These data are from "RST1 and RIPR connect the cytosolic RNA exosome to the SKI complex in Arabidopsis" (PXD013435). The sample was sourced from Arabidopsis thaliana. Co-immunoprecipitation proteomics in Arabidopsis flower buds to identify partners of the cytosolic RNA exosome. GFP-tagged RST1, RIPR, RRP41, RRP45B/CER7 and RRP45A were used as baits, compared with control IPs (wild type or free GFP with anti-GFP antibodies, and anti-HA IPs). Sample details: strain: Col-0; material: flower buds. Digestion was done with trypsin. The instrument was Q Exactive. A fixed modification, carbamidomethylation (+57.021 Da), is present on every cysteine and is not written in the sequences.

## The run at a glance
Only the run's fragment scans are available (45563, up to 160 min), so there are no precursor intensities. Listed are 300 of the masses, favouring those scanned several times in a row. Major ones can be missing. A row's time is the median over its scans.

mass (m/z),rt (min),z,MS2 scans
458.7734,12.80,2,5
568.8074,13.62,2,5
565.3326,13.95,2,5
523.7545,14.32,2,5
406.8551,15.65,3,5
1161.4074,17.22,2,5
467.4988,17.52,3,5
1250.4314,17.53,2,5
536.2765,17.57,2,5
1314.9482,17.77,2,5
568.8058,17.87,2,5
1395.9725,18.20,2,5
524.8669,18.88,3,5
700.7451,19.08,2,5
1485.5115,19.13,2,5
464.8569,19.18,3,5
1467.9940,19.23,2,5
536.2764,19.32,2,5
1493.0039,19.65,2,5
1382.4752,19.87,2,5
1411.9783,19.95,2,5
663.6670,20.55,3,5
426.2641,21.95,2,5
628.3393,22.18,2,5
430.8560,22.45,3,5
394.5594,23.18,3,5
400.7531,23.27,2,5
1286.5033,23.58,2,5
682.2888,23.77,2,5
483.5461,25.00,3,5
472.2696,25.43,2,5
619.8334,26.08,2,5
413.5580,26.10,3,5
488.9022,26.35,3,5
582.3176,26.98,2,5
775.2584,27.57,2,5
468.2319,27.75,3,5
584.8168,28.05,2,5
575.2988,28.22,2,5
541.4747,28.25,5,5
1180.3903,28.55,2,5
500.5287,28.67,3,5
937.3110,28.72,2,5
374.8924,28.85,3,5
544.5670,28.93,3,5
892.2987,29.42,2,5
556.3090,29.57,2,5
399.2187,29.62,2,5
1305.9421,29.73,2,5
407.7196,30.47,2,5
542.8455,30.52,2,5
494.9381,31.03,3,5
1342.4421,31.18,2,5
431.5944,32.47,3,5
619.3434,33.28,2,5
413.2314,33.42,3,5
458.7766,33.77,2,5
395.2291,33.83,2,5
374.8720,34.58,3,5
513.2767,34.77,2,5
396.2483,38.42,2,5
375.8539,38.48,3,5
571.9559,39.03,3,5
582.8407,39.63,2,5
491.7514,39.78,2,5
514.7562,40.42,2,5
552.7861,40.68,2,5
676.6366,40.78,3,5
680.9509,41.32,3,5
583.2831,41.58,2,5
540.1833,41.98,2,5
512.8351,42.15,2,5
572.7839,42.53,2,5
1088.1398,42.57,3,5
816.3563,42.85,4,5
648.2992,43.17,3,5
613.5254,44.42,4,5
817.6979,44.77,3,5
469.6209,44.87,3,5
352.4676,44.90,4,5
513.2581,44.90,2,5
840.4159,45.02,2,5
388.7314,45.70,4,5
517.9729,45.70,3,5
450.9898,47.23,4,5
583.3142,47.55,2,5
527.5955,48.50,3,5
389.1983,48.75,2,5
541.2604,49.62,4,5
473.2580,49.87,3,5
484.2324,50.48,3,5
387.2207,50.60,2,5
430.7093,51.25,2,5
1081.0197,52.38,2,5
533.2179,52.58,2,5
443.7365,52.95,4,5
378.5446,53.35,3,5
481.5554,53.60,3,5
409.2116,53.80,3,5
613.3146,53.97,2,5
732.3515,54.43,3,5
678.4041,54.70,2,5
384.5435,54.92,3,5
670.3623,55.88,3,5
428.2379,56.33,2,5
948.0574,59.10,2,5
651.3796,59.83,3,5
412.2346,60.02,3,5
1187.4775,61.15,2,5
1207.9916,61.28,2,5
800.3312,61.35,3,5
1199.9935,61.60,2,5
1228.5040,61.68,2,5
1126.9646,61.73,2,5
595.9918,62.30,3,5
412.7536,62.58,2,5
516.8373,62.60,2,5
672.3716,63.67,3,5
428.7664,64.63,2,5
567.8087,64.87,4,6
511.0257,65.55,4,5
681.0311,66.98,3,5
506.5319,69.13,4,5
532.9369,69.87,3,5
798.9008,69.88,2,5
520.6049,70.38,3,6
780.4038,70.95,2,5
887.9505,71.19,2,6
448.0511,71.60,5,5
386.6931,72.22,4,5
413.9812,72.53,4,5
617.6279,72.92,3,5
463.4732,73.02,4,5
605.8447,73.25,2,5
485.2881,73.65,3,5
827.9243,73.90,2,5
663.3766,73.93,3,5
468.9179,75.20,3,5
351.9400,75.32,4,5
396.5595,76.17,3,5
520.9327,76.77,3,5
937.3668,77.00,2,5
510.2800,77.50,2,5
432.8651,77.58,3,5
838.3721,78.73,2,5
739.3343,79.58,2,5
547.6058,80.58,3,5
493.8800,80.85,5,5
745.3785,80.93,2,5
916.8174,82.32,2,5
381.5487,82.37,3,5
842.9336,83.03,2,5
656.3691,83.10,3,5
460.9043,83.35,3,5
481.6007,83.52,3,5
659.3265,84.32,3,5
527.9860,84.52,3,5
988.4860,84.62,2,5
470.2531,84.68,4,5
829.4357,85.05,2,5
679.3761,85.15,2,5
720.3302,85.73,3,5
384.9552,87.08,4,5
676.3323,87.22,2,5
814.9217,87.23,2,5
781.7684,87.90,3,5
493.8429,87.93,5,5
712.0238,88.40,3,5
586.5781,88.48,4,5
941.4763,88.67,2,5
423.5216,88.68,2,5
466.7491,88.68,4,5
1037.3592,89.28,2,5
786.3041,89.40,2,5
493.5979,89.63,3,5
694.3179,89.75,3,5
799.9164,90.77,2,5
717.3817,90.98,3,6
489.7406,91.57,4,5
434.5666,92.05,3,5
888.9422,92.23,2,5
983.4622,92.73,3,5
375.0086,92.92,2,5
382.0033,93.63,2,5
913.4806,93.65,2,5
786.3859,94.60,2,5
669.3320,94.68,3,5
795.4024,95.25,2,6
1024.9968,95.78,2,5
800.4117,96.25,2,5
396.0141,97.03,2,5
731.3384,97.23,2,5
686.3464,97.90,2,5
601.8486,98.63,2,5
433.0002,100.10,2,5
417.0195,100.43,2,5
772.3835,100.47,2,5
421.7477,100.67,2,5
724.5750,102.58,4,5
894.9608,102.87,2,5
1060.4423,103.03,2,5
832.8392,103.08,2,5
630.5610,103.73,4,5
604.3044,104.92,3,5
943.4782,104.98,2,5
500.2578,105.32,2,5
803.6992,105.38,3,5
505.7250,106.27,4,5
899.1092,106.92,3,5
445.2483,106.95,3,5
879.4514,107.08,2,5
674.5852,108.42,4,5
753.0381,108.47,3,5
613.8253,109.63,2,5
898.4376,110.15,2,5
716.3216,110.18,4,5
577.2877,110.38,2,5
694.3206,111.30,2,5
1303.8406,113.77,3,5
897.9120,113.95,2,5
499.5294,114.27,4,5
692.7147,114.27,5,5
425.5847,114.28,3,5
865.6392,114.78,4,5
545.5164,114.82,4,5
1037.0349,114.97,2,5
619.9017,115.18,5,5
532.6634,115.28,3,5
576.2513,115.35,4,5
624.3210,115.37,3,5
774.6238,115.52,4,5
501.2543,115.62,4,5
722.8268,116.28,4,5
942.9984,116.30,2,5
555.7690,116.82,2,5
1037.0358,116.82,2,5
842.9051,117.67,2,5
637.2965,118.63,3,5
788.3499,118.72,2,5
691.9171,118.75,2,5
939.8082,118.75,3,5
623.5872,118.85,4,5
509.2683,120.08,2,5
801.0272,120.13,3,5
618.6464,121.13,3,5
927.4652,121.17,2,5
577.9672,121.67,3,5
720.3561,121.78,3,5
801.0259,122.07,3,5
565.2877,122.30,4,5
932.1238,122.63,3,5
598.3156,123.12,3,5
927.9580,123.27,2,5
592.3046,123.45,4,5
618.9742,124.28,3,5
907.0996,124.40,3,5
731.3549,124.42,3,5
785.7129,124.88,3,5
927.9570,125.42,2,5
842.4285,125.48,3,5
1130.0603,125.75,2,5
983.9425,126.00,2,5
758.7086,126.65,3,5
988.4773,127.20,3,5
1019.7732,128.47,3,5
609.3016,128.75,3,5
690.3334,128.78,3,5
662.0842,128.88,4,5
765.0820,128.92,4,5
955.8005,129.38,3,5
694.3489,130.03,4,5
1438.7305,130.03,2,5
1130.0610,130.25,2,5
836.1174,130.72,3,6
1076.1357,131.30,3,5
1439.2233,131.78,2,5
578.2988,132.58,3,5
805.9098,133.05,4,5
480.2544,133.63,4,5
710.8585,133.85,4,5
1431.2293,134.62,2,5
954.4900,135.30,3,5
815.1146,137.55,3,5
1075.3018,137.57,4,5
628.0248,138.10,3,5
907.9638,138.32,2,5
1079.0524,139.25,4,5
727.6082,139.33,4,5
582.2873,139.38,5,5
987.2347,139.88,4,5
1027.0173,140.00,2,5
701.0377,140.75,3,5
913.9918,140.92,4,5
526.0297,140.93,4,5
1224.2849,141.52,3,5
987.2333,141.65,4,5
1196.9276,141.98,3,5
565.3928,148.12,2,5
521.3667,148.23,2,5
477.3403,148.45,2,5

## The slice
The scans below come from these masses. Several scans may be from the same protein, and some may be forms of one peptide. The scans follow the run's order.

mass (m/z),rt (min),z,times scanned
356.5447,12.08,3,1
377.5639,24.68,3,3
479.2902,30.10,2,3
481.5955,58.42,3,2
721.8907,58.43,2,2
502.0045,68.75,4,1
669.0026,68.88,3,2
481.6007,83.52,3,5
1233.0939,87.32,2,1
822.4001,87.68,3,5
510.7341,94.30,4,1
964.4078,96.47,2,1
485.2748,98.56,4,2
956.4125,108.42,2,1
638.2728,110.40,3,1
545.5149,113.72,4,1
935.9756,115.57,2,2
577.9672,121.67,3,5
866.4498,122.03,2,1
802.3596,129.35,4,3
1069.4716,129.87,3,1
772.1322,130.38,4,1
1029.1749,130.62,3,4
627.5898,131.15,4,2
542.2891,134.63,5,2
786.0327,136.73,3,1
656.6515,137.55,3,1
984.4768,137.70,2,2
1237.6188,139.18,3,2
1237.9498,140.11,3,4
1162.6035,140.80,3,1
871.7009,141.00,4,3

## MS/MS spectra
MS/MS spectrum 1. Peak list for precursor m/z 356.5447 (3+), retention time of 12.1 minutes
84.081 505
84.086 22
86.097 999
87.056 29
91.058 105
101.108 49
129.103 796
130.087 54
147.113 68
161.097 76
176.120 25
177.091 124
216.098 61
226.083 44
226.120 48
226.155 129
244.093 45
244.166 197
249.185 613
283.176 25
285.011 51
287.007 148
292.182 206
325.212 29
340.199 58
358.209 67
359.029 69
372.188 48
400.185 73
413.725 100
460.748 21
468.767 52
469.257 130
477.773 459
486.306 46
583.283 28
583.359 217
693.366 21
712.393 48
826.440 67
Annotated peaks: {"147.113": "y1 +K", "244.166": "y2 +P", "358.209": "y3 +N", "486.306": "y4 +K", "583.359": "y5 +P", "292.182": "y5^2", "712.393": "y6 +E", "826.440": "y7 +N", "413.725": "y7^2", "477.773": "y8^2 +K", "129.103": "y1-H2O", "130.087": "y1-NH3", "226.155": "y2-H2O", "340.199": "y3-H2O", "468.767": "y8-H2O^2", "469.257": "y8-NH3^2", "216.098": "internal NE-CO", "226.083": "internal NE-H2O", "244.093": "internal NE", "372.188": "internal KNE", "84.081": "imm K-NH3", "86.097": "imm L/I", "87.056": "imm N", "101.108": "imm K"}
Best hit: IKNEPKNPK
Confidence: 99%

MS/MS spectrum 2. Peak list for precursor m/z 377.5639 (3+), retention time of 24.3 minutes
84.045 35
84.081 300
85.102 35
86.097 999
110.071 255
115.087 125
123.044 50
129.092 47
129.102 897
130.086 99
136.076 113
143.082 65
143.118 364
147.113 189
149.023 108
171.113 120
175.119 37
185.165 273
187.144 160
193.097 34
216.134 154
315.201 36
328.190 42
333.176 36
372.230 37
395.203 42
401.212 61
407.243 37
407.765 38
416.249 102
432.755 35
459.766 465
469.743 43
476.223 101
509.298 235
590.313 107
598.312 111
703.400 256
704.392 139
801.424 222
Annotated peaks: {"147.113": "y1 +K", "333.176": "y3 +GE", "590.313": "y5 +EK", "703.400": "y6 +I", "416.249": "y7^2 +K", "459.766": "y8^2 +S", "509.298": "y9^2 +V", "129.102": "y1-H2O", "130.086": "y1-NH3", "407.243": "y7-H2O^2", "185.165": "a2", "216.134": "internal SK", "315.201": "internal VSK", "84.045": "imm E-H2O", "84.081": "imm K-NH3", "86.097": "imm L/I"}
Best hit: IVSKIEKGEK
Confidence: 99%

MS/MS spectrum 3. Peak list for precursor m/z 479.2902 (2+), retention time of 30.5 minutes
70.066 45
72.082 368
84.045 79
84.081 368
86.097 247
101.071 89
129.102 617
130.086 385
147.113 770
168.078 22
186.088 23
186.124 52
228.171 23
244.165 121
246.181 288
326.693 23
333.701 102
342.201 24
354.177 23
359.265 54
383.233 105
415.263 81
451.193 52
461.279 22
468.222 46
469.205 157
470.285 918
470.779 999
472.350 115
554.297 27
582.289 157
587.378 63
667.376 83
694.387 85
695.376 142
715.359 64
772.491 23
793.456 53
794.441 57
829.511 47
Annotated peaks: {"147.113": "y1 +K", "246.181": "y2 +V", "359.265": "y3 +L", "472.350": "y4 +I", "587.378": "y5 +D", "772.491": "y7 +GK", "829.511": "y8 +G", "415.263": "y8^2", "186.088": "b2 +QG", "129.102": "y1-H2O", "130.086": "y1-NH3", "228.171": "y2-H2O", "168.078": "b2-H2O", "354.177": "b4-NH3", "468.222": "b5-H2O", "469.205": "b5-NH3", "582.289": "b6-NH3", "694.387": "b7-H2O", "695.376": "b7-NH3", "793.456": "b8-H2O", "794.441": "b8-NH3", "101.071": "a1", "470.285": "precursor-H2O^2", "470.779": "precursor-NH3^2", "186.124": "internal GK", "342.201": "internal DIL", "72.082": "imm V", "84.045": "imm Q-NH3", "84.081": "imm K-NH3", "86.097": "imm L/I"}
Best hit: QGGKDILVK
Confidence: 99%

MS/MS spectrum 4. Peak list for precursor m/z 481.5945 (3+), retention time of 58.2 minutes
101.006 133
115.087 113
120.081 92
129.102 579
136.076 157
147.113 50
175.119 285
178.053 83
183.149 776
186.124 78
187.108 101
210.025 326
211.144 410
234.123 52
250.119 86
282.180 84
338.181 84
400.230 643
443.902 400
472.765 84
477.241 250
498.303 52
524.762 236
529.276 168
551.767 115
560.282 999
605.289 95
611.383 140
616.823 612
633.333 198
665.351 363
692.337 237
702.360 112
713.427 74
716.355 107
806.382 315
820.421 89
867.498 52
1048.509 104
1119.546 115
Annotated peaks: {"175.119": "y1 +R", "400.230": "y3 +PQ", "529.276": "y4 +E", "692.337": "y5 +Y", "806.382": "y6 +N", "1048.509": "y9 +GGK", "524.762": "y9^2", "1119.546": "y10 +A", "560.282": "y10^2", "616.823": "y11^2 +L", "665.351": "y12^2 +P", "443.902": "y12^3", "211.144": "b2 +IP", "551.767": "y10-NH3^2", "183.149": "a2", "186.124": "internal GK", "282.180": "internal PLA", "136.076": "imm Y"}
Best hit: IPLAGGKNYEPQR
Confidence: 99%

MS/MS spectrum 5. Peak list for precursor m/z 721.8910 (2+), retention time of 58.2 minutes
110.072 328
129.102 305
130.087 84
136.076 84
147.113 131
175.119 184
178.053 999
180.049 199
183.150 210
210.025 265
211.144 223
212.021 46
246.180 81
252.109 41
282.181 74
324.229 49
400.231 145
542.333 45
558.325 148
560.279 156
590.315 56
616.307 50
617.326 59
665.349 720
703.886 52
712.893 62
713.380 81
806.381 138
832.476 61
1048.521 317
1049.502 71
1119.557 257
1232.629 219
The same neutral mass as scan 4, at another charge and at about the same time. Recurring here: scan 4's b2, y1, y3, y6, y9, y10, y10^2 and y12^2.
Annotated peaks: {"175.119": "y1 +R", "400.231": "y3 +PQ", "806.381": "y6 +NYE", "1048.521": "y9 +GGK", "1119.557": "y10 +A", "560.279": "y10^2", "1232.629": "y11 +L", "665.349": "y12^2 +P", "211.144": "b2 +IP", "324.229": "b3 +L", "183.150": "a2", "712.893": "precursor-H2O^2", "713.380": "precursor-NH3^2", "282.181": "internal PLA", "136.076": "imm Y"}
Best hit: IPLAGGKNYEPQR
Confidence: 99%

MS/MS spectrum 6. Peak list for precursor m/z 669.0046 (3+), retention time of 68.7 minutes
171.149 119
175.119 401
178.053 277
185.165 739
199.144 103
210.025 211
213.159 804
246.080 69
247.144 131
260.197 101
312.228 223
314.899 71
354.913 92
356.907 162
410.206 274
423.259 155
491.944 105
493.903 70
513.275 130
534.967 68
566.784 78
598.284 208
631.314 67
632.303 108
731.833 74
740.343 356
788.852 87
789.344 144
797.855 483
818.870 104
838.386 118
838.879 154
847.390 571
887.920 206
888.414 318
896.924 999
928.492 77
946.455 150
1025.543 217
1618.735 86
Annotated peaks: {"175.119": "y1 +R", "566.784": "y10^2", "632.303": "y11^2 +M", "740.343": "y13^2 +SE", "797.855": "y14^2 +D", "847.390": "y15^2 +V", "896.924": "y16^2 +V", "598.284": "y16^3", "946.455": "y17^2 +V", "213.159": "b2 +IV", "312.228": "b3 +V", "731.833": "y13-NH3^2", "788.852": "y14-H2O^2", "789.344": "y14-NH3^2", "838.386": "y15-H2O^2", "838.879": "y15-NH3^2", "887.920": "y16-H2O^2", "888.414": "y16-NH3^2", "185.165": "a2", "171.149": "internal VV-CO", "199.144": "internal VV"}
Best hit: IVVVDSEMPSRGGSEMRR
Confidence: 90%

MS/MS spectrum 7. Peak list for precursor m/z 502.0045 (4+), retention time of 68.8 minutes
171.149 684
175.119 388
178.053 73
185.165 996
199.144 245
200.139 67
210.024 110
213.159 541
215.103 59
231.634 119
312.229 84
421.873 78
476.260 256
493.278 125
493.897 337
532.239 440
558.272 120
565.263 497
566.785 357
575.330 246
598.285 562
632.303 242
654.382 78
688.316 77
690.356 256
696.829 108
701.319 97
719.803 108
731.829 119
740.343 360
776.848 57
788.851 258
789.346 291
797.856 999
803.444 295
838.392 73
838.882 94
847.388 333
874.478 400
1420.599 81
The same neutral mass as scan 6, at another charge and at about the same time. The peaks in common include that scan's b3, y1, y10^2, y11^2, y13^2, y14^2, y15^2 and y16^3.
Annotated peaks: {"175.119": "y1 +R", "231.634": "y3^2 +MR", "566.785": "y10^2", "632.303": "y11^2 +M", "421.873": "y11^3", "696.829": "y12^2 +E", "740.343": "y13^2 +S", "493.897": "y13^3", "797.856": "y14^2 +D", "532.239": "y14^3", "847.388": "y15^2 +V", "565.263": "y15^3", "598.285": "y16^3 +V", "213.159": "b2 +IV", "312.229": "b3 +V", "558.272": "y10-NH3^2", "688.316": "y12-NH3^2", "731.829": "y13-NH3^2", "788.851": "y14-H2O^2", "789.346": "y14-NH3^2", "838.392": "y15-H2O^2", "838.882": "y15-NH3^2", "185.165": "a2", "171.149": "internal VV-CO", "199.144": "internal VV", "215.103": "internal VD"}
Best hit: IVVVDSEMPSRGGSEMRR
Confidence: 99%

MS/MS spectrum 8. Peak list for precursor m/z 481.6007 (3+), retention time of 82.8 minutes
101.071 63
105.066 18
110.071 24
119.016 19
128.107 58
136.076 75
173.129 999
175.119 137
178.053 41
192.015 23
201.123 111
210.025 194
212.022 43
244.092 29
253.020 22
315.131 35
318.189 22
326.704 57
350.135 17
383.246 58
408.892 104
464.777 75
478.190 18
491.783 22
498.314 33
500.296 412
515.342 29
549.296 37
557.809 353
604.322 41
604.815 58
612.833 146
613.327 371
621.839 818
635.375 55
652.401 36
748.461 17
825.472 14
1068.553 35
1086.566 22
Annotated peaks: {"175.119": "y1 +R", "515.342": "y4 +AIR", "652.401": "y5 +H", "326.704": "y5^2", "383.246": "y6^2 +I", "464.777": "y7^2 +Y", "500.296": "y8^2 +A", "557.809": "y9^2 +D", "621.839": "y10^2 +Q", "201.123": "b2 +SI", "498.314": "y4-NH3", "635.375": "y5-NH3", "318.189": "y5-NH3^2", "748.461": "y6-NH3", "491.783": "y8-NH3^2", "549.296": "y9-NH3^2", "612.833": "y10-H2O^2", "613.327": "y10-NH3^2", "173.129": "a2", "244.092": "internal QD", "315.131": "internal QDA", "350.135": "internal DAY", "478.190": "internal QDAY", "101.071": "imm Q", "110.071": "imm H", "136.076": "imm Y"}
Best hit: SIQDAYIHAIRR
Confidence: 99%

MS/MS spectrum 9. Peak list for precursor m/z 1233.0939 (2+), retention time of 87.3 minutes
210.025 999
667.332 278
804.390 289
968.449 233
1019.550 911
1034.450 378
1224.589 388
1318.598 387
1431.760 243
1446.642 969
Annotated peaks: {"1019.550": "y10", "1431.760": "y13 +FHQ", "968.449": "y17^2", "667.332": "b6", "804.390": "b7 +H", "1034.450": "b9 +DD", "1318.598": "b11 +FH", "1446.642": "b12 +Q", "1224.589": "precursor-NH3^2"}
Best hit: TLDTVHHDDFHQPNFTGAAITK
Confidence: 90%

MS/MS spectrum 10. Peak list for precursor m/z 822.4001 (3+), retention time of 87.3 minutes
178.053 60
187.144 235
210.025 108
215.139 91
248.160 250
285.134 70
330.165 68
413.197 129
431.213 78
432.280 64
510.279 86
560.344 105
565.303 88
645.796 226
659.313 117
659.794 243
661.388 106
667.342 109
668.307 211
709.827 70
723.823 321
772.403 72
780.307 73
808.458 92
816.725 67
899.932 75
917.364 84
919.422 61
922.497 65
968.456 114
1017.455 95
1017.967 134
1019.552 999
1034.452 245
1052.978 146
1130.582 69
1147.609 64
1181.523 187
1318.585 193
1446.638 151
The same neutral mass as scan 9, in a different charge state and at about the same time. Shared peaks include scan 9's b6, b9, b11, b12, y10 and y17^2.
Annotated peaks: {"248.160": "y2 +TK", "432.280": "y4 +AI", "560.344": "y6 +GA", "661.388": "y7 +T", "808.458": "y8 +F", "922.497": "y9 +N", "1019.552": "y10 +P", "510.279": "y10^2", "1147.609": "y11 +Q", "899.932": "y16^2", "968.456": "y17^2 +H", "215.139": "b2 +TL", "330.165": "b3 +D", "431.213": "b4 +T", "667.342": "b6 +VH", "919.422": "b8 +HD", "1034.452": "b9 +D", "1181.523": "b10 +F", "1318.585": "b11 +H", "659.794": "b11^2", "1446.638": "b12 +Q", "723.823": "b12^2", "1017.455": "b18^2", "1052.978": "b19^2 +A", "1130.582": "y11-NH3", "565.303": "y11-H2O^2", "413.197": "b4-H2O", "187.144": "a2", "816.725": "precursor-NH3^3", "285.134": "internal FH"}
Best hit: TLDTVHHDDFHQPNFTGAAITK
Confidence: 99%

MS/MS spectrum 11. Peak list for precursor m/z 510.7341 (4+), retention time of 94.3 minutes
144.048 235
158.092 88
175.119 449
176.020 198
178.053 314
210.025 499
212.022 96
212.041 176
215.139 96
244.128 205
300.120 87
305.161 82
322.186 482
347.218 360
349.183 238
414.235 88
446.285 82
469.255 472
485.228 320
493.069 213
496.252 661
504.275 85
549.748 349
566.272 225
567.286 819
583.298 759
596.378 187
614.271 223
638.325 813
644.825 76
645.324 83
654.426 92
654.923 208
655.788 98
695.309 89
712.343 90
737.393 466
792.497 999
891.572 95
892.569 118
Annotated peaks: {"175.119": "y1 +R", "322.186": "y2 +F", "469.255": "y3 +F", "583.298": "y4 +N", "712.343": "y5 +E", "244.128": "b2 +KD", "414.235": "b4 +GL", "485.228": "b9^2", "549.748": "b10^2 +E", "614.271": "b11^2 +E", "158.092": "y1-NH3", "305.161": "y2-NH3", "566.272": "y4-NH3", "695.309": "y5-NH3", "655.788": "b12-H2O^2"}
Best hit: KDGLMATHDEETENFFR
Confidence: 99%

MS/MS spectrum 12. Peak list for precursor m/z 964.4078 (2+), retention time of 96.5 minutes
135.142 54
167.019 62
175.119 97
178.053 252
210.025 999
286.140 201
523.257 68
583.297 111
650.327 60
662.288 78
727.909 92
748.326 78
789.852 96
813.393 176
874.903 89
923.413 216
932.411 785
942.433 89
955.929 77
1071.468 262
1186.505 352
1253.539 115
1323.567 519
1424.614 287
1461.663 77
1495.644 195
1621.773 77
Annotated peaks: {"175.119": "y1 +R", "583.297": "y4 +NFF", "813.393": "y6 +TE", "942.433": "y7 +E", "1071.468": "y8 +E", "1186.505": "y9 +D", "1323.567": "y10 +H", "662.288": "y10^2", "1424.614": "y11 +T", "1495.644": "y12 +A", "748.326": "y12^2", "286.140": "b3 +DGL", "932.411": "precursor-CH4SO^2"}
Best hit: DGLM[+15.9949]ATHDEETENFFR
Confidence: 99%

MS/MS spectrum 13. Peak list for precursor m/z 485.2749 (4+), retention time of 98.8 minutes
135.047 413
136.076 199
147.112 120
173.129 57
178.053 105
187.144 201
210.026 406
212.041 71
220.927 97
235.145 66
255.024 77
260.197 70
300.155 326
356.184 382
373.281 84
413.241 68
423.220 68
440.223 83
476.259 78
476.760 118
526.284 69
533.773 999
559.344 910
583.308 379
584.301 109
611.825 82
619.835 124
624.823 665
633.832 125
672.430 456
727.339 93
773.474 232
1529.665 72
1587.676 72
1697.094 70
Annotated peaks: {"147.112": "y1 +K", "260.197": "y2 +L", "373.281": "y3 +L", "187.144": "y3^2", "559.344": "y5 +GE", "672.430": "y6 +I", "773.474": "y7 +T", "476.259": "b9^2", "533.773": "b10^2 +D", "356.184": "b10^3", "583.308": "b11^2 +V", "633.832": "b12^2 +T", "624.823": "b12-H2O^2", "300.155": "internal IGE", "413.241": "internal IGEL"}
Best hit: DSRRPKPGGDVTIGELLK
Confidence: 90%

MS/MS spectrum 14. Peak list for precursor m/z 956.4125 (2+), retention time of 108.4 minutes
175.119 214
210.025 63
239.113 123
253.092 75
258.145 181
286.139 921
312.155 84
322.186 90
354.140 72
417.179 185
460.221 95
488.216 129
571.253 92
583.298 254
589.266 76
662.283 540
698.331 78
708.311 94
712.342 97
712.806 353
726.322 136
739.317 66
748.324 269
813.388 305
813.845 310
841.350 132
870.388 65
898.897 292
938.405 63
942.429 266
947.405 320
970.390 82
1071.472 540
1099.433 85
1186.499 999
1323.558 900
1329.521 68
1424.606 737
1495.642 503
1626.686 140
Relative to scan 12, this peptide measures about 15.99 Da lighter. The peaks in common include that scan's y7, y8, y9, y10, y10^2, y11, y12 and y12^2.
Annotated peaks: {"175.119": "y1 +R", "322.186": "y2 +F", "583.298": "y4 +NF", "712.342": "y5 +E", "813.388": "y6 +T", "942.429": "y7 +E", "1071.472": "y8 +E", "1186.499": "y9 +D", "1323.558": "y10 +H", "662.283": "y10^2", "1424.606": "y11 +T", "712.806": "y11^2", "1495.642": "y12 +A", "748.324": "y12^2", "1626.686": "y13 +M", "813.845": "y13^2", "870.388": "y14^2 +L", "898.897": "y15^2 +G", "286.139": "b3 +DGL", "417.179": "b4 +M", "488.216": "b5 +A", "589.266": "b6 +T", "726.322": "b7 +H", "841.350": "b8 +D", "970.390": "b9 +E", "1099.433": "b10 +E", "1329.521": "b12 +TE", "739.317": "y12-H2O^2", "571.253": "b6-H2O", "708.311": "b7-H2O", "258.145": "a3", "460.221": "a5", "698.331": "a7", "947.405": "precursor-H2O^2", "239.113": "internal TH", "253.092": "internal HD", "354.140": "internal THD"}
Best hit: DGLMATHDEETENFFR
Confidence: 99%

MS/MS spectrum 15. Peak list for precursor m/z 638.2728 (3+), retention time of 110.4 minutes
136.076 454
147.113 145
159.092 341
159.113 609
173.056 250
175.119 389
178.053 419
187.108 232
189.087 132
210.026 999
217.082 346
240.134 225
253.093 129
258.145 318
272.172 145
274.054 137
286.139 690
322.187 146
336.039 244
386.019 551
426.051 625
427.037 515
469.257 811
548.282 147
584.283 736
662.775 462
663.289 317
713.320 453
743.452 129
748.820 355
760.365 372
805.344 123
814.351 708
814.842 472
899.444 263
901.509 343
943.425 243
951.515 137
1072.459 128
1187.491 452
Relative to scan 14, this peptide measures about 0.99 Da heavier. Recurring here: scan 14's b3, y1 and y2. Shifted by that mass: scan 14's y4 to 584.283, y5 to 713.320, y7 to 943.425, y8 to 1072.459, y9 to 1187.491.
Annotated peaks: {"175.119": "y1 +R", "322.187": "y2 +F", "469.257": "y3 +F", "584.283": "y4 +N[+0.9840]", "713.320": "y5 +E", "943.425": "y7 +ET", "1072.459": "y8 +E", "1187.491": "y9 +D", "662.775": "y10^2 +H", "748.820": "y12^2 +AT", "814.351": "y13^2 +M", "173.056": "b2 +DG", "286.139": "b3 +L", "805.344": "y13-H2O^2", "258.145": "a3", "253.093": "internal HD"}
Best hit: DGLMATHDEETEN[+0.9840]FFR
Confidence: 99%

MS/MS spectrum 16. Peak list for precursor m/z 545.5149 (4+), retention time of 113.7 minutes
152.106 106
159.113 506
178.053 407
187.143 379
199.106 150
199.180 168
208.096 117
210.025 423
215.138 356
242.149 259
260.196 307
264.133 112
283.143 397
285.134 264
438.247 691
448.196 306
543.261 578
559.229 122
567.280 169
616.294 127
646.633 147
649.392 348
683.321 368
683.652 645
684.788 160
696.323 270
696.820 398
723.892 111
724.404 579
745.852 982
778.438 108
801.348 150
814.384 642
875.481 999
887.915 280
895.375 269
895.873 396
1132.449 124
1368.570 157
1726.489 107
Annotated peaks: {"260.196": "y2 +IK", "159.113": "y3^2 +G", "567.280": "y9^2", "696.323": "y11^2 +EE", "745.852": "y12^2 +V", "814.384": "y13^2 +H", "543.261": "y13^3", "887.915": "y14^2 +F", "646.633": "y15^3 +Y", "242.149": "b2 +LQ", "448.196": "internal YFH", "696.820": "y11^2 isotope"}
Best hit: LQYFHVEEDRNWNMGIK
Confidence: 99%

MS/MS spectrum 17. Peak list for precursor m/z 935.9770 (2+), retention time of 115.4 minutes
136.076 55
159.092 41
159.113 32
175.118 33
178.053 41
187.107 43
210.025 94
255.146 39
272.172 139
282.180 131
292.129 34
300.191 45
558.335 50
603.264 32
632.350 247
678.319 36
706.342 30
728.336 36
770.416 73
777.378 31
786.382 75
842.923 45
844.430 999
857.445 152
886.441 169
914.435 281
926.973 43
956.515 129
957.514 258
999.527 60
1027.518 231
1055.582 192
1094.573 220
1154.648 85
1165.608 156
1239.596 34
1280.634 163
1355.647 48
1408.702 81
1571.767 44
Annotated peaks: {"175.118": "y1 +R", "272.172": "y2 +P", "632.350": "y5 +NFV", "844.430": "y7 +PD", "957.514": "y8 +I", "1094.573": "y9 +H", "1165.608": "y10 +A", "1280.634": "y11 +D", "1408.702": "y12 +Q", "1571.767": "y13 +Y", "786.382": "y13^2", "842.923": "y14^2 +L", "886.441": "y15^2 +S", "187.107": "b2 +VS", "300.191": "b3 +L", "706.342": "b6 +YQD", "777.378": "b7 +A", "914.435": "b8 +H", "1027.518": "b9 +I", "1239.596": "b11 +PD", "255.146": "y2-NH3", "282.180": "b3-H2O", "159.113": "a2", "999.527": "a9", "926.973": "precursor-H2O^2", "292.129": "internal YQ", "136.076": "imm Y"}
Best hit: VSLYQDAHIPDNFVPR
Confidence: 99%

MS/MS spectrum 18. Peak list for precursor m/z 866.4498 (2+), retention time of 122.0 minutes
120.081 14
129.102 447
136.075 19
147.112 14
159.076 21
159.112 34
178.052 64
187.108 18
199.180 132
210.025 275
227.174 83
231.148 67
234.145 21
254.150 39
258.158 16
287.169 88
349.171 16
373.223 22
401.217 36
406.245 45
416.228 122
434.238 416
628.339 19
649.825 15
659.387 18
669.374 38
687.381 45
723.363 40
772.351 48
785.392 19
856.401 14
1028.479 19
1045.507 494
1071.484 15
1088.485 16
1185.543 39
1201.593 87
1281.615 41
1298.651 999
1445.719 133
Annotated peaks: {"785.392": "y6", "1045.507": "y8 +PY", "1201.593": "y10 +GV", "1298.651": "y11 +P", "649.825": "y11^2", "1445.719": "y12 +F", "723.363": "y12^2", "159.076": "b2 +SA", "287.169": "b3 +K", "434.238": "b4 +F", "687.381": "b7 +PGV", "1028.479": "y8-NH3", "1281.615": "y11-NH3", "416.228": "b4-H2O", "669.374": "b7-H2O", "406.245": "a4", "659.387": "a7", "254.150": "internal PGV", "373.223": "internal KFP", "401.217": "internal FPGV", "120.081": "imm F", "136.075": "imm Y"}
Best hit: SAKFPGVPYTFFSQR
Confidence: 90%

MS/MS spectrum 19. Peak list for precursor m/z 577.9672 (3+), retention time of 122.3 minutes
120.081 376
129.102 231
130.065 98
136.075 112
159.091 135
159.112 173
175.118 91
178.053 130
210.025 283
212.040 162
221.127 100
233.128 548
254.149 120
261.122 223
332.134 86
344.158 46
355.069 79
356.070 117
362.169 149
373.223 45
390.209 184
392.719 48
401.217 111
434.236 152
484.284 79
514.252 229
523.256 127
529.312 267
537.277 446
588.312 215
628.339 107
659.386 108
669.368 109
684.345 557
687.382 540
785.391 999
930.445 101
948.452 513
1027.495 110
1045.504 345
Same neutral mass as scan 18, in a different charge state and at about the same time. Shared peaks include scan 18's b4, b7, y6 and y8.
Annotated peaks: {"175.118": "y1 +R", "390.209": "y3 +SQ", "537.277": "y4 +F", "684.345": "y5 +F", "785.391": "y6 +T", "948.452": "y7 +Y", "1045.504": "y8 +P", "523.256": "y8^2", "434.236": "b4", "588.312": "b6 +PG", "687.382": "b7 +V", "392.719": "b8^2 +P", "930.445": "y7-H2O", "1027.495": "y8-H2O", "514.252": "y8-H2O^2", "669.368": "b7-H2O", "659.386": "a7", "233.128": "internal PY-CO", "254.149": "internal PGV", "261.122": "internal PY", "344.158": "internal PYT-H2O", "362.169": "internal PYT", "373.223": "internal KFP", "401.217": "internal FPGV", "120.081": "imm F", "136.075": "imm Y"}
Best hit: SAKFPGVPYTFFSQR
Confidence: 99%

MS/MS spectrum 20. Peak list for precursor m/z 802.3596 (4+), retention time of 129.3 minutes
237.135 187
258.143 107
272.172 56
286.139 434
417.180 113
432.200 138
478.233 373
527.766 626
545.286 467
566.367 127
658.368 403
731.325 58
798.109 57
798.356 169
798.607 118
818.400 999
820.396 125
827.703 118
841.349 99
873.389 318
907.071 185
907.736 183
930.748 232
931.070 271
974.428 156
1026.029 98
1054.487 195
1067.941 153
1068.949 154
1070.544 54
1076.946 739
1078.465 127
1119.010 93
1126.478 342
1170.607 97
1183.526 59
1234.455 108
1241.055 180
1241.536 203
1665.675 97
Relative to scan 14, this peptide measures about 1294.60 Da heavier. Shared peaks include that scan's b3, b4 and b8.
Annotated peaks: {"272.172": "y2 +PR", "432.200": "y3 +C", "545.286": "y4 +L", "658.368": "y5 +I", "818.400": "y6 +C", "478.233": "y7^2 +H", "527.766": "y8^2 +V", "1054.487": "y17^2", "1119.010": "y18^2 +E", "1183.526": "y19^2 +E", "1241.055": "y20^2 +D", "827.703": "y20^3", "873.389": "y21^3 +H", "907.071": "y22^3 +T", "930.748": "y23^3 +A", "974.428": "y24^3 +M", "286.139": "b3 +DGL", "417.180": "b4 +M", "841.349": "b8", "1076.946": "b19^2", "1126.478": "b20^2 +V", "1067.941": "b19-H2O^2", "258.143": "a3", "237.135": "internal VH"}
Best hit: DGLMATHDEETENFFRGSDVHCILCPR
Confidence: 99%

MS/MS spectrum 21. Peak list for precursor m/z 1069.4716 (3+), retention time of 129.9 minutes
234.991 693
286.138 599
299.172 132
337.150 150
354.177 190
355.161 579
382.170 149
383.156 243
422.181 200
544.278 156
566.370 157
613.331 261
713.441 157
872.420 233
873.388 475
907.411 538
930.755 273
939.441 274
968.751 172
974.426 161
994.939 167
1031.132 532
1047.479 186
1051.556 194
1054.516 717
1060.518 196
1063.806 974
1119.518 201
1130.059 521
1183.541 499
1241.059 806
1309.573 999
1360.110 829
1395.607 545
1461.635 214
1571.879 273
Same neutral mass as scan 20, in a different charge state. Shared peaks include that scan's b3, y19^2, y20^2 and y24^3.
Annotated peaks: {"1054.516": "y8", "939.441": "y15^2", "1183.541": "y19^2", "1241.059": "y20^2 +D", "1309.573": "y21^2 +H", "1360.110": "y22^2 +T", "1395.607": "y23^2 +A", "974.426": "y24^3 +M", "1031.132": "y26^3 +GL", "286.138": "b3 +DGL", "1063.806": "precursor-NH3^3"}
Best hit: DGLMATHDEETENFFRGSDVHCILCPR
Confidence: 90%

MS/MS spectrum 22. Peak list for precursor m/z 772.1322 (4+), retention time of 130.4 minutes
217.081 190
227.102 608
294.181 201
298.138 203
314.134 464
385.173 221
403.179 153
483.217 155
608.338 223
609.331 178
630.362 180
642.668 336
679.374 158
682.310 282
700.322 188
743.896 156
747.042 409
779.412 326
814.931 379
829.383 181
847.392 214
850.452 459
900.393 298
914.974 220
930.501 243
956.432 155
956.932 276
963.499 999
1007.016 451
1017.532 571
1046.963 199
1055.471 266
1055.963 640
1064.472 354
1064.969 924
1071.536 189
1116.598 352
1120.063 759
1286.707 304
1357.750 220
Annotated peaks: {"630.362": "y5", "930.501": "y8 +GKD", "1017.532": "y9 +S", "1116.598": "y10 +V", "1286.707": "y12 +GL", "1357.750": "y13 +A", "679.374": "y13^2", "743.896": "y14^2 +E", "779.412": "y15^2 +A", "814.931": "y16^2 +A", "850.452": "y17^2 +A", "914.974": "y18^2 +E", "963.499": "y19^2 +P", "642.668": "y19^3", "1007.016": "y20^2 +S", "1071.536": "y21^2 +E", "1120.063": "y22^2 +P", "747.042": "y22^3", "700.322": "b9", "847.392": "b10 +F", "298.138": "b3-H2O", "483.217": "b6-H2O", "682.310": "b9-H2O", "829.383": "b10-H2O", "1055.471": "b12-H2O", "217.081": "internal ES", "227.102": "internal PE", "314.134": "internal PES", "385.173": "internal SPEA"}
Best hit: SIDGGAAAGFPESPEAAAEAGLVSGKDNIIDR
Confidence: 99%

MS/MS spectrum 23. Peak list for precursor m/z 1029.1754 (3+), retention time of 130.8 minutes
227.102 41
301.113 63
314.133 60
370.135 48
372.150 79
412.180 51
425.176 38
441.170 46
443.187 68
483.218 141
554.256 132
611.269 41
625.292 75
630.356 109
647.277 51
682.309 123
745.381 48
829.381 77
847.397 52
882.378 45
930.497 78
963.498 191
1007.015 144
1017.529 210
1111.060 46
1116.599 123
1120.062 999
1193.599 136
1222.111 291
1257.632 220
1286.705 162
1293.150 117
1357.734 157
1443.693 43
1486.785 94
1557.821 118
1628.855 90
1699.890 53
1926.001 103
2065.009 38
Same neutral mass as scan 22, at another charge and at about the same time. Shared peaks include scan 22's y8, y9, y10, y12, y13, y19^2, y20^2 and y22^2.
Annotated peaks: {"630.356": "y5", "745.381": "y6 +D", "930.497": "y8 +GK", "1017.529": "y9 +S", "1116.599": "y10 +V", "1286.705": "y12 +GL", "1357.734": "y13 +A", "1486.785": "y14 +E", "1557.821": "y15 +A", "1628.855": "y16 +A", "1699.890": "y17 +A", "1926.001": "y19 +PE", "963.498": "y19^2", "1007.015": "y20^2 +S", "1120.062": "y22^2 +PE", "1193.599": "y23^2 +F", "1222.111": "y24^2 +G", "1257.632": "y25^2 +A", "1293.150": "y26^2 +A", "847.397": "b10", "1111.060": "y22-H2O^2", "412.180": "b5-H2O", "483.218": "b6-H2O", "554.256": "b7-H2O", "625.292": "b8-H2O", "682.309": "b9-H2O", "829.381": "b10-H2O", "227.102": "internal PE", "301.113": "internal DGGA", "314.133": "internal PES", "611.269": "internal PESPEA"}
Best hit: SIDGGAAAGFPESPEAAAEAGLVSGKDNIIDR
Confidence: 99%

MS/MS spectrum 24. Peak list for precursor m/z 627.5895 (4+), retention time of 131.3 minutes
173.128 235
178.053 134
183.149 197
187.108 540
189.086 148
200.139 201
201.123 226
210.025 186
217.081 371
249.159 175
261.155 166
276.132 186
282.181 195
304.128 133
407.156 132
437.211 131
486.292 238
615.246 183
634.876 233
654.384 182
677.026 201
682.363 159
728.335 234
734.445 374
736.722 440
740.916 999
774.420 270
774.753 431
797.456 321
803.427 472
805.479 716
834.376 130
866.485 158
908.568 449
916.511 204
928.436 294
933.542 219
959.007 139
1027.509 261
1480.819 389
Relative to scan 17, the neutral mass is about 636.39 Da heavier. Recurring here: scan 17's b2 and b9. Moved by the same mass: that scan's y2 to 908.568 (y9 here), y7 to 1480.819 (y14 here).
Annotated peaks: {"261.155": "y3 +GGK", "908.568": "y9", "634.876": "y12^2 +NFV", "1480.819": "y14 +PD", "740.916": "y14^2", "797.456": "y15^2 +I", "682.363": "y19^3", "736.722": "y20^3 +Y", "774.420": "y21^3 +L", "803.427": "y22^3 +S", "187.108": "b2 +VS", "1027.509": "b9", "282.181": "b3-H2O", "173.128": "internal SL-CO", "201.123": "internal SL", "407.156": "internal YQD", "437.211": "internal DAHI", "774.753": "y21^3 isotope"}
Best hit: VSLYQDAHIPDNFVPRIPLAGGK
Confidence: 90%

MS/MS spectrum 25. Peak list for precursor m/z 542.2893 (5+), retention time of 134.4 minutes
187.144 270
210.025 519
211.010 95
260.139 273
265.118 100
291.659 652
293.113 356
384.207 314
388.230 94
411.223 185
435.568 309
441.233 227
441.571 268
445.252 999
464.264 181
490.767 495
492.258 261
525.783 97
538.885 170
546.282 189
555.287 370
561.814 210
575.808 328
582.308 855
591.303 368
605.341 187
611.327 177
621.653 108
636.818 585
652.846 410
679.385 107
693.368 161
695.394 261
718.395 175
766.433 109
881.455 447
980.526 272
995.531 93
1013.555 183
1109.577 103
Annotated peaks: {"388.230": "y4", "445.252": "y5 +G", "582.308": "y6 +H", "291.659": "y6^2", "695.394": "y7 +L", "766.433": "y8 +A", "881.455": "y9 +D", "441.233": "y9^2", "980.526": "y10 +V", "490.767": "y10^2", "1109.577": "y11 +E", "555.287": "y11^2", "636.818": "y12^2 +Y", "693.368": "y13^2 +I", "492.258": "b4", "605.341": "b5 +L", "1013.555": "b9", "575.808": "b10^2 +H", "384.207": "b10^3", "611.327": "b11^2 +A", "441.571": "b12^3 +T", "718.395": "b13^2 +I", "546.282": "y11-H2O^2", "995.531": "b9-H2O", "652.846": "b12-H2O^2", "464.264": "a4", "538.885": "precursor-NH3^5", "265.118": "internal YE-CO", "293.113": "internal YE"}
Best hit: [+42.0106]-AQHLLHGTLHATIYEVDALHGGGVR
Confidence: 99%

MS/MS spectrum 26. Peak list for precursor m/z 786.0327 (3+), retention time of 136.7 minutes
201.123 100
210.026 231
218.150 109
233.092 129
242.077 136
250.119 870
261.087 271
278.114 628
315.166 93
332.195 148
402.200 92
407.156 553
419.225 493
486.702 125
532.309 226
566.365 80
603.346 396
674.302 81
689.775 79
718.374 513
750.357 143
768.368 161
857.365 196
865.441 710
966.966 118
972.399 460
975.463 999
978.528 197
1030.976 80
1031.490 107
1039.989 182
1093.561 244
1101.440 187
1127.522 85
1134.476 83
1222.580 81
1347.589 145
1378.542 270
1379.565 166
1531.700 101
Annotated peaks: {"218.150": "y2 +AK", "332.195": "y3 +N", "419.225": "y4 +S", "532.309": "y5 +I", "603.346": "y6 +A", "718.374": "y7 +D", "865.441": "y8 +F", "978.528": "y9 +I", "1093.561": "y10 +D", "975.463": "y16^2", "1039.989": "y17^2 +E", "278.114": "b2 +NY", "407.156": "b3 +E", "1134.476": "b8", "1378.542": "b10 +ED", "689.775": "b10^2", "201.123": "y2-NH3", "315.166": "y3-NH3", "402.200": "y4-NH3", "1030.976": "y17-H2O^2", "261.087": "b2-NH3", "250.119": "a2"}
Best hit: NYEPQRCWEDIFDAISNAK
Confidence: 90%

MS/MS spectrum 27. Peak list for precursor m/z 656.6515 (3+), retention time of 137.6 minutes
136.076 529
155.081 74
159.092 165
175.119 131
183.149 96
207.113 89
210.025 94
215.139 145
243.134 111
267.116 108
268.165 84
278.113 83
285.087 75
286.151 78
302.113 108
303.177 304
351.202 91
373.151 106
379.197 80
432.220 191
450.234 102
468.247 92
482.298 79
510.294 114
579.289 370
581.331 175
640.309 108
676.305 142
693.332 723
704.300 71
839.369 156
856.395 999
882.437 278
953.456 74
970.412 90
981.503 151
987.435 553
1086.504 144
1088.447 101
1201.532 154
Annotated peaks: {"175.119": "y1 +R", "303.177": "y2 +Q", "432.220": "y3 +E", "579.289": "y4 +F", "693.332": "y5 +N", "856.395": "y6 +Y", "987.435": "y7 +M", "1086.504": "y8 +V", "1201.532": "y9 +D", "243.134": "b2 +LE", "510.294": "b5 +GPI", "581.331": "b6 +A", "882.437": "b8 +WD", "981.503": "b9 +V", "286.151": "y2-NH3", "676.305": "y5-NH3", "839.369": "y6-NH3", "970.412": "y7-NH3", "379.197": "b4-H2O", "215.139": "a2", "482.298": "a5", "155.081": "internal GP", "268.165": "internal GPI", "278.113": "internal YN", "302.113": "internal WD", "373.151": "internal AWD", "136.076": "imm Y", "159.092": "imm W"}
Best hit: LEGPIAWDVMYNFEQR
Confidence: 99%

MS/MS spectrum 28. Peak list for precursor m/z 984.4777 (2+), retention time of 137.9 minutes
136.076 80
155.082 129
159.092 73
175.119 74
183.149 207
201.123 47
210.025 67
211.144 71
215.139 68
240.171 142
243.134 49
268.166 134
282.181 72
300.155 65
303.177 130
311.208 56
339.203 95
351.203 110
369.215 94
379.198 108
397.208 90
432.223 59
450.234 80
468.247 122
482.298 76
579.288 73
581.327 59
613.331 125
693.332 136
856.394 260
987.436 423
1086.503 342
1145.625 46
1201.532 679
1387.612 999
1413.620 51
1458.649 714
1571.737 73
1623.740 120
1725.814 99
The same neutral mass as scan 27, at another charge and at about the same time. Shared peaks include scan 27's y2, y3, y4, y5, y6, y7, y8 and y9.
Annotated peaks: {"175.119": "y1 +R", "303.177": "y2 +Q", "432.223": "y3 +E", "579.288": "y4 +F", "693.332": "y5 +N", "856.394": "y6 +Y", "987.436": "y7 +M", "1086.503": "y8 +V", "1201.532": "y9 +D", "1387.612": "y10 +W", "1458.649": "y11 +A", "1571.737": "y12 +I", "1725.814": "y14 +GP", "243.134": "b2 +LE", "300.155": "b3 +G", "397.208": "b4 +P", "581.327": "b6 +IA", "379.198": "b4-H2O", "215.139": "a2", "369.215": "a4", "155.082": "internal GP", "183.149": "internal PI-CO", "211.144": "internal PI", "268.166": "internal GPI", "282.181": "internal PIA", "339.203": "internal GPIA", "136.076": "imm Y", "159.092": "imm W"}
Best hit: LEGPIAWDVMYNFEQR
Confidence: 90%

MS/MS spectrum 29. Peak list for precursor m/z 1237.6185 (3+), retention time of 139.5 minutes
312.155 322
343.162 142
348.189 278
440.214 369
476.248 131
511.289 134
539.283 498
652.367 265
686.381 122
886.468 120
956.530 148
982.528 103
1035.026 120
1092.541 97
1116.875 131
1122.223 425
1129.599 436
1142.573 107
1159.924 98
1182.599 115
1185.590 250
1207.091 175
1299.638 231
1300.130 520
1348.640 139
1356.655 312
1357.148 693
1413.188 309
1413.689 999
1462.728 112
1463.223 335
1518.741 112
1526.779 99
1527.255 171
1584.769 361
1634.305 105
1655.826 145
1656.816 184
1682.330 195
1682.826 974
Annotated peaks: {"476.248": "y5", "686.381": "y7 +PI", "956.530": "y9 +RN", "1185.590": "y11 +ND", "1413.689": "y13 +LD", "1526.779": "y14 +I", "1655.826": "y15 +E", "1035.026": "y18^2 +QWV", "1092.541": "y19^2 +D", "1356.655": "y24^2", "1413.188": "y25^2 +I", "1462.728": "y26^2 +V", "348.189": "b3 +AYI", "886.468": "b8", "1299.638": "b12", "1682.330": "b29^2", "982.528": "b9-NH3", "312.155": "internal PVD", "343.162": "internal VDQ", "440.214": "internal PVDQ", "539.283": "internal PVDQV", "652.367": "internal PVDQVI", "1357.148": "y24^2 isotope", "1463.223": "y26^2 isotope", "1656.816": "y15 isotope"}
Best hit: AYIPVDQVINGEEVDQWVEILDNDRNPIQGGSK
Confidence: 90%

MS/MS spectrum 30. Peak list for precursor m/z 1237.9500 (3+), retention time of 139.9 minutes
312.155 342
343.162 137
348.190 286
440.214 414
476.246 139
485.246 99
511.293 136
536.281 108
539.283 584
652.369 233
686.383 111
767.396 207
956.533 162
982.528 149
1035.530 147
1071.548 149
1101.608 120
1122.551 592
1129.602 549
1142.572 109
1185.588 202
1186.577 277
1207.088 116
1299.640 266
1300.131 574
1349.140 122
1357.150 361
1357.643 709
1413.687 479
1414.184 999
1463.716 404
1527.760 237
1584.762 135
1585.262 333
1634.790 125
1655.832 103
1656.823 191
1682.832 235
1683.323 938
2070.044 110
Compared with scan 29, the neutral mass is about 0.99 Da heavier. Shared peaks include that scan's b3, b12, y5, y7 and y9. Moved by the same mass, divided by the ion's charge: that scan's b29^2 to 1682.832, y11 to 1186.577, y15 to 1656.823, y18^2 to 1035.530, y24^2 to 1357.150.
Annotated peaks: {"476.246": "y5", "686.383": "y7 +PI", "956.533": "y9 +RN", "1071.548": "y10 +D", "536.281": "y10^2", "1186.577": "y11 +N[+0.9840]", "1656.823": "y15", "2070.044": "y18 +QWV", "1035.530": "y18^2", "1142.572": "y20^2 +VD", "1207.088": "y21^2 +E", "1300.131": "y23^2 +GE", "1357.150": "y24^2 +N", "1413.687": "y25^2 +I", "1584.762": "y28^2 +DQV", "348.190": "b3 +AYI", "1299.640": "b12", "1527.760": "b14 +EV", "1682.832": "b29^2", "982.528": "b9-NH3", "312.155": "internal PVD", "343.162": "internal VDQ", "440.214": "internal PVDQ", "539.283": "internal PVDQV", "652.369": "internal PVDQVI", "1357.643": "y24^2 isotope", "1414.184": "y25^2 isotope", "1585.262": "y28^2 isotope"}
Best hit: AYIPVDQVINGEEVDQWVEILDN[+0.9840]DRNPIQGGSK
Confidence: 98%

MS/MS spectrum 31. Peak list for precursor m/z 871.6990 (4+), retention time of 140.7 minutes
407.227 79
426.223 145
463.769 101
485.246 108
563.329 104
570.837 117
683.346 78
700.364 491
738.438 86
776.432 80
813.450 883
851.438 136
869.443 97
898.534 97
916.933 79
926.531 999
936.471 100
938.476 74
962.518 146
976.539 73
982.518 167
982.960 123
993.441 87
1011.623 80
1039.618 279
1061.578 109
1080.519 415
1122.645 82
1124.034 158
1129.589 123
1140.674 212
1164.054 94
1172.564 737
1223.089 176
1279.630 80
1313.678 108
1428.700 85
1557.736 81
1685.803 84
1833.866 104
Annotated peaks: {"563.329": "y4", "776.432": "y6 +NV", "962.518": "y7 +W", "1061.578": "y8 +V", "1313.678": "y10 +HD", "1428.700": "y11 +D", "1557.736": "y12 +E", "1685.803": "y13 +Q", "916.933": "y14^2 +F", "1080.519": "y17^2 +PVM", "1124.034": "y18^2 +S", "1172.564": "y19^2 +P", "1223.089": "y20^2 +T", "1279.630": "y21^2 +I", "700.364": "b6", "813.450": "b7 +I", "407.227": "b7^2", "926.531": "b8 +I", "463.769": "b8^2", "1039.618": "b9 +I", "1140.674": "b10 +T", "570.837": "b10^2", "1164.054": "y19-NH3^2", "1122.645": "b10-H2O", "898.534": "a8", "1011.623": "a9"}
Best hit: LRDLSDIIITPSPVMFQEDHDVWNVQLFR
Confidence: 99%

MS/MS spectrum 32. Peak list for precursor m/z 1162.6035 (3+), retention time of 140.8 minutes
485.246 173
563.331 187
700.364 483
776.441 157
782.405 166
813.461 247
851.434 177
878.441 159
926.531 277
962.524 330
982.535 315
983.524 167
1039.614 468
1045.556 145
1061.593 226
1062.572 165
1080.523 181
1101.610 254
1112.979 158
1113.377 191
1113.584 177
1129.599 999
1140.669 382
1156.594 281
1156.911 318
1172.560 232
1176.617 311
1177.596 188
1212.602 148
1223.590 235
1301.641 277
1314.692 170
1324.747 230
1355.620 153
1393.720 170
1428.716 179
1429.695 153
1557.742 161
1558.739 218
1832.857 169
Annotated peaks: {"563.331": "y4", "776.441": "y6 +NV", "962.524": "y7 +W", "1061.593": "y8 +V", "1176.617": "y9 +D", "1428.716": "y11 +DH", "1557.742": "y12 +E", "1832.857": "y14 +FQ", "1080.523": "y17^2 +PVM", "1172.560": "y19^2 +PS", "700.364": "b6", "926.531": "b8 +II", "1039.614": "b9 +I", "1140.669": "b10 +T", "1324.747": "b12 +PS", "1558.739": "y12 isotope"}
Best hit: LRDLSDIIITPSPVMFQEDHDVWNVQLFR selected as M+2
Confidence: 99%

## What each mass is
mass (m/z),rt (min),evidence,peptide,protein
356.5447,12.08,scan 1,IKNEPKNPK,PLDALPHA1
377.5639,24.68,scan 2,IVSKIEKGEK,PLDALPHA1
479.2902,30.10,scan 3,QGGKDILVK,PLDALPHA1 (or a close relative)
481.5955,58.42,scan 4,IPLAGGKNYEPQR,PLDALPHA1
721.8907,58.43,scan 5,IPLAGGKNYEPQR,PLDALPHA1
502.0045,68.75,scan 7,IVVVDSEMPSRGGSEMRR,PLDALPHA1
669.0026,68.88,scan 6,IVVVDSEMPSRGGSEMRR,PLDALPHA1
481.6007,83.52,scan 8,SIQDAYIHAIRR,PLDALPHA1 (or a close relative)
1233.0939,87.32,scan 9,TLDTVHHDDFHQPNFTGAAITK,PLDALPHA1
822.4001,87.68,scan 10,TLDTVHHDDFHQPNFTGAAITK,PLDALPHA1
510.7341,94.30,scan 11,KDGLMATHDEETENFFR,PLDALPHA1 (or a close relative)
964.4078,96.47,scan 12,DGLM[+15.9949]ATHDEETENFFR,PLDALPHA1 (or a close relative)
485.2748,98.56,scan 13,DSRRPKPGGDVTIGELLK,PLDALPHA1
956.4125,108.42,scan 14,DGLMATHDEETENFFR,PLDALPHA1 (or a close relative)
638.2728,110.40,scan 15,DGLMATHDEETEN[+0.9840]FFR,PLDALPHA1 (or a close relative)
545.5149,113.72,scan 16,LQYFHVEEDRNWNMGIK,PLDALPHA1
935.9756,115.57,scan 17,VSLYQDAHIPDNFVPR,PLDALPHA1
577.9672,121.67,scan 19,SAKFPGVPYTFFSQR,PLDALPHA1 (or a close relative)
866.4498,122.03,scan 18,SAKFPGVPYTFFSQR,PLDALPHA1 (or a close relative)
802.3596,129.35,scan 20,DGLMATHDEETENFFRGSDVHCILCPR,PLDALPHA1
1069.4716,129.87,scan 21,DGLMATHDEETENFFRGSDVHCILCPR,PLDALPHA1
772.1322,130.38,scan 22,SIDGGAAAGFPESPEAAAEAGLVSGKDNIIDR,PLDALPHA1
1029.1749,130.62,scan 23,SIDGGAAAGFPESPEAAAEAGLVSGKDNIIDR,PLDALPHA1
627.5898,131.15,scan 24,VSLYQDAHIPDNFVPRIPLAGGK,PLDALPHA1
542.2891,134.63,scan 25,[+42.0106]-AQHLLHGTLHATIYEVDALHGGGVR,PLDALPHA1
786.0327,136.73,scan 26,NYEPQRCWEDIFDAISNAK,PLDALPHA1
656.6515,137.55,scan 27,LEGPIAWDVMYNFEQR,PLDALPHA1
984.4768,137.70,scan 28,LEGPIAWDVMYNFEQR,PLDALPHA1
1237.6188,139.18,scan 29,AYIPVDQVINGEEVDQWVEILDNDRNPIQGGSK,PLDALPHA1
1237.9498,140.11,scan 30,AYIPVDQVINGEEVDQWVEILDN[+0.9840]DRNPIQGGSK,PLDALPHA1
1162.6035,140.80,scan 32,LRDLSDIIITPSPVMFQEDHDVWNVQLFR selected as M+2,PLDALPHA1
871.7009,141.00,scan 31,LRDLSDIIITPSPVMFQEDHDVWNVQLFR,PLDALPHA1

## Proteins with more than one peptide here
- Scans 1, 2, 3, 4, 5, 6, 7, 8, 9, 10, 11, 12, 13, 14, 15, 16, 17, 18, 19, 20, 21, 22, 23, 24, 25, 26, 27, 28, 29, 30, 31 and 32: 21 peptides of Phospholipase D alpha 1 (PLDALPHA1, Q38882). These scans cover residues 2-26, 67-75, 109-141, 146-177, 182-223, 242-259, 284-311, 335-352, 377-398, 412-427, 431-512 and 555-564 of its 810 residues. 5 of the peptides could also come from a close relative.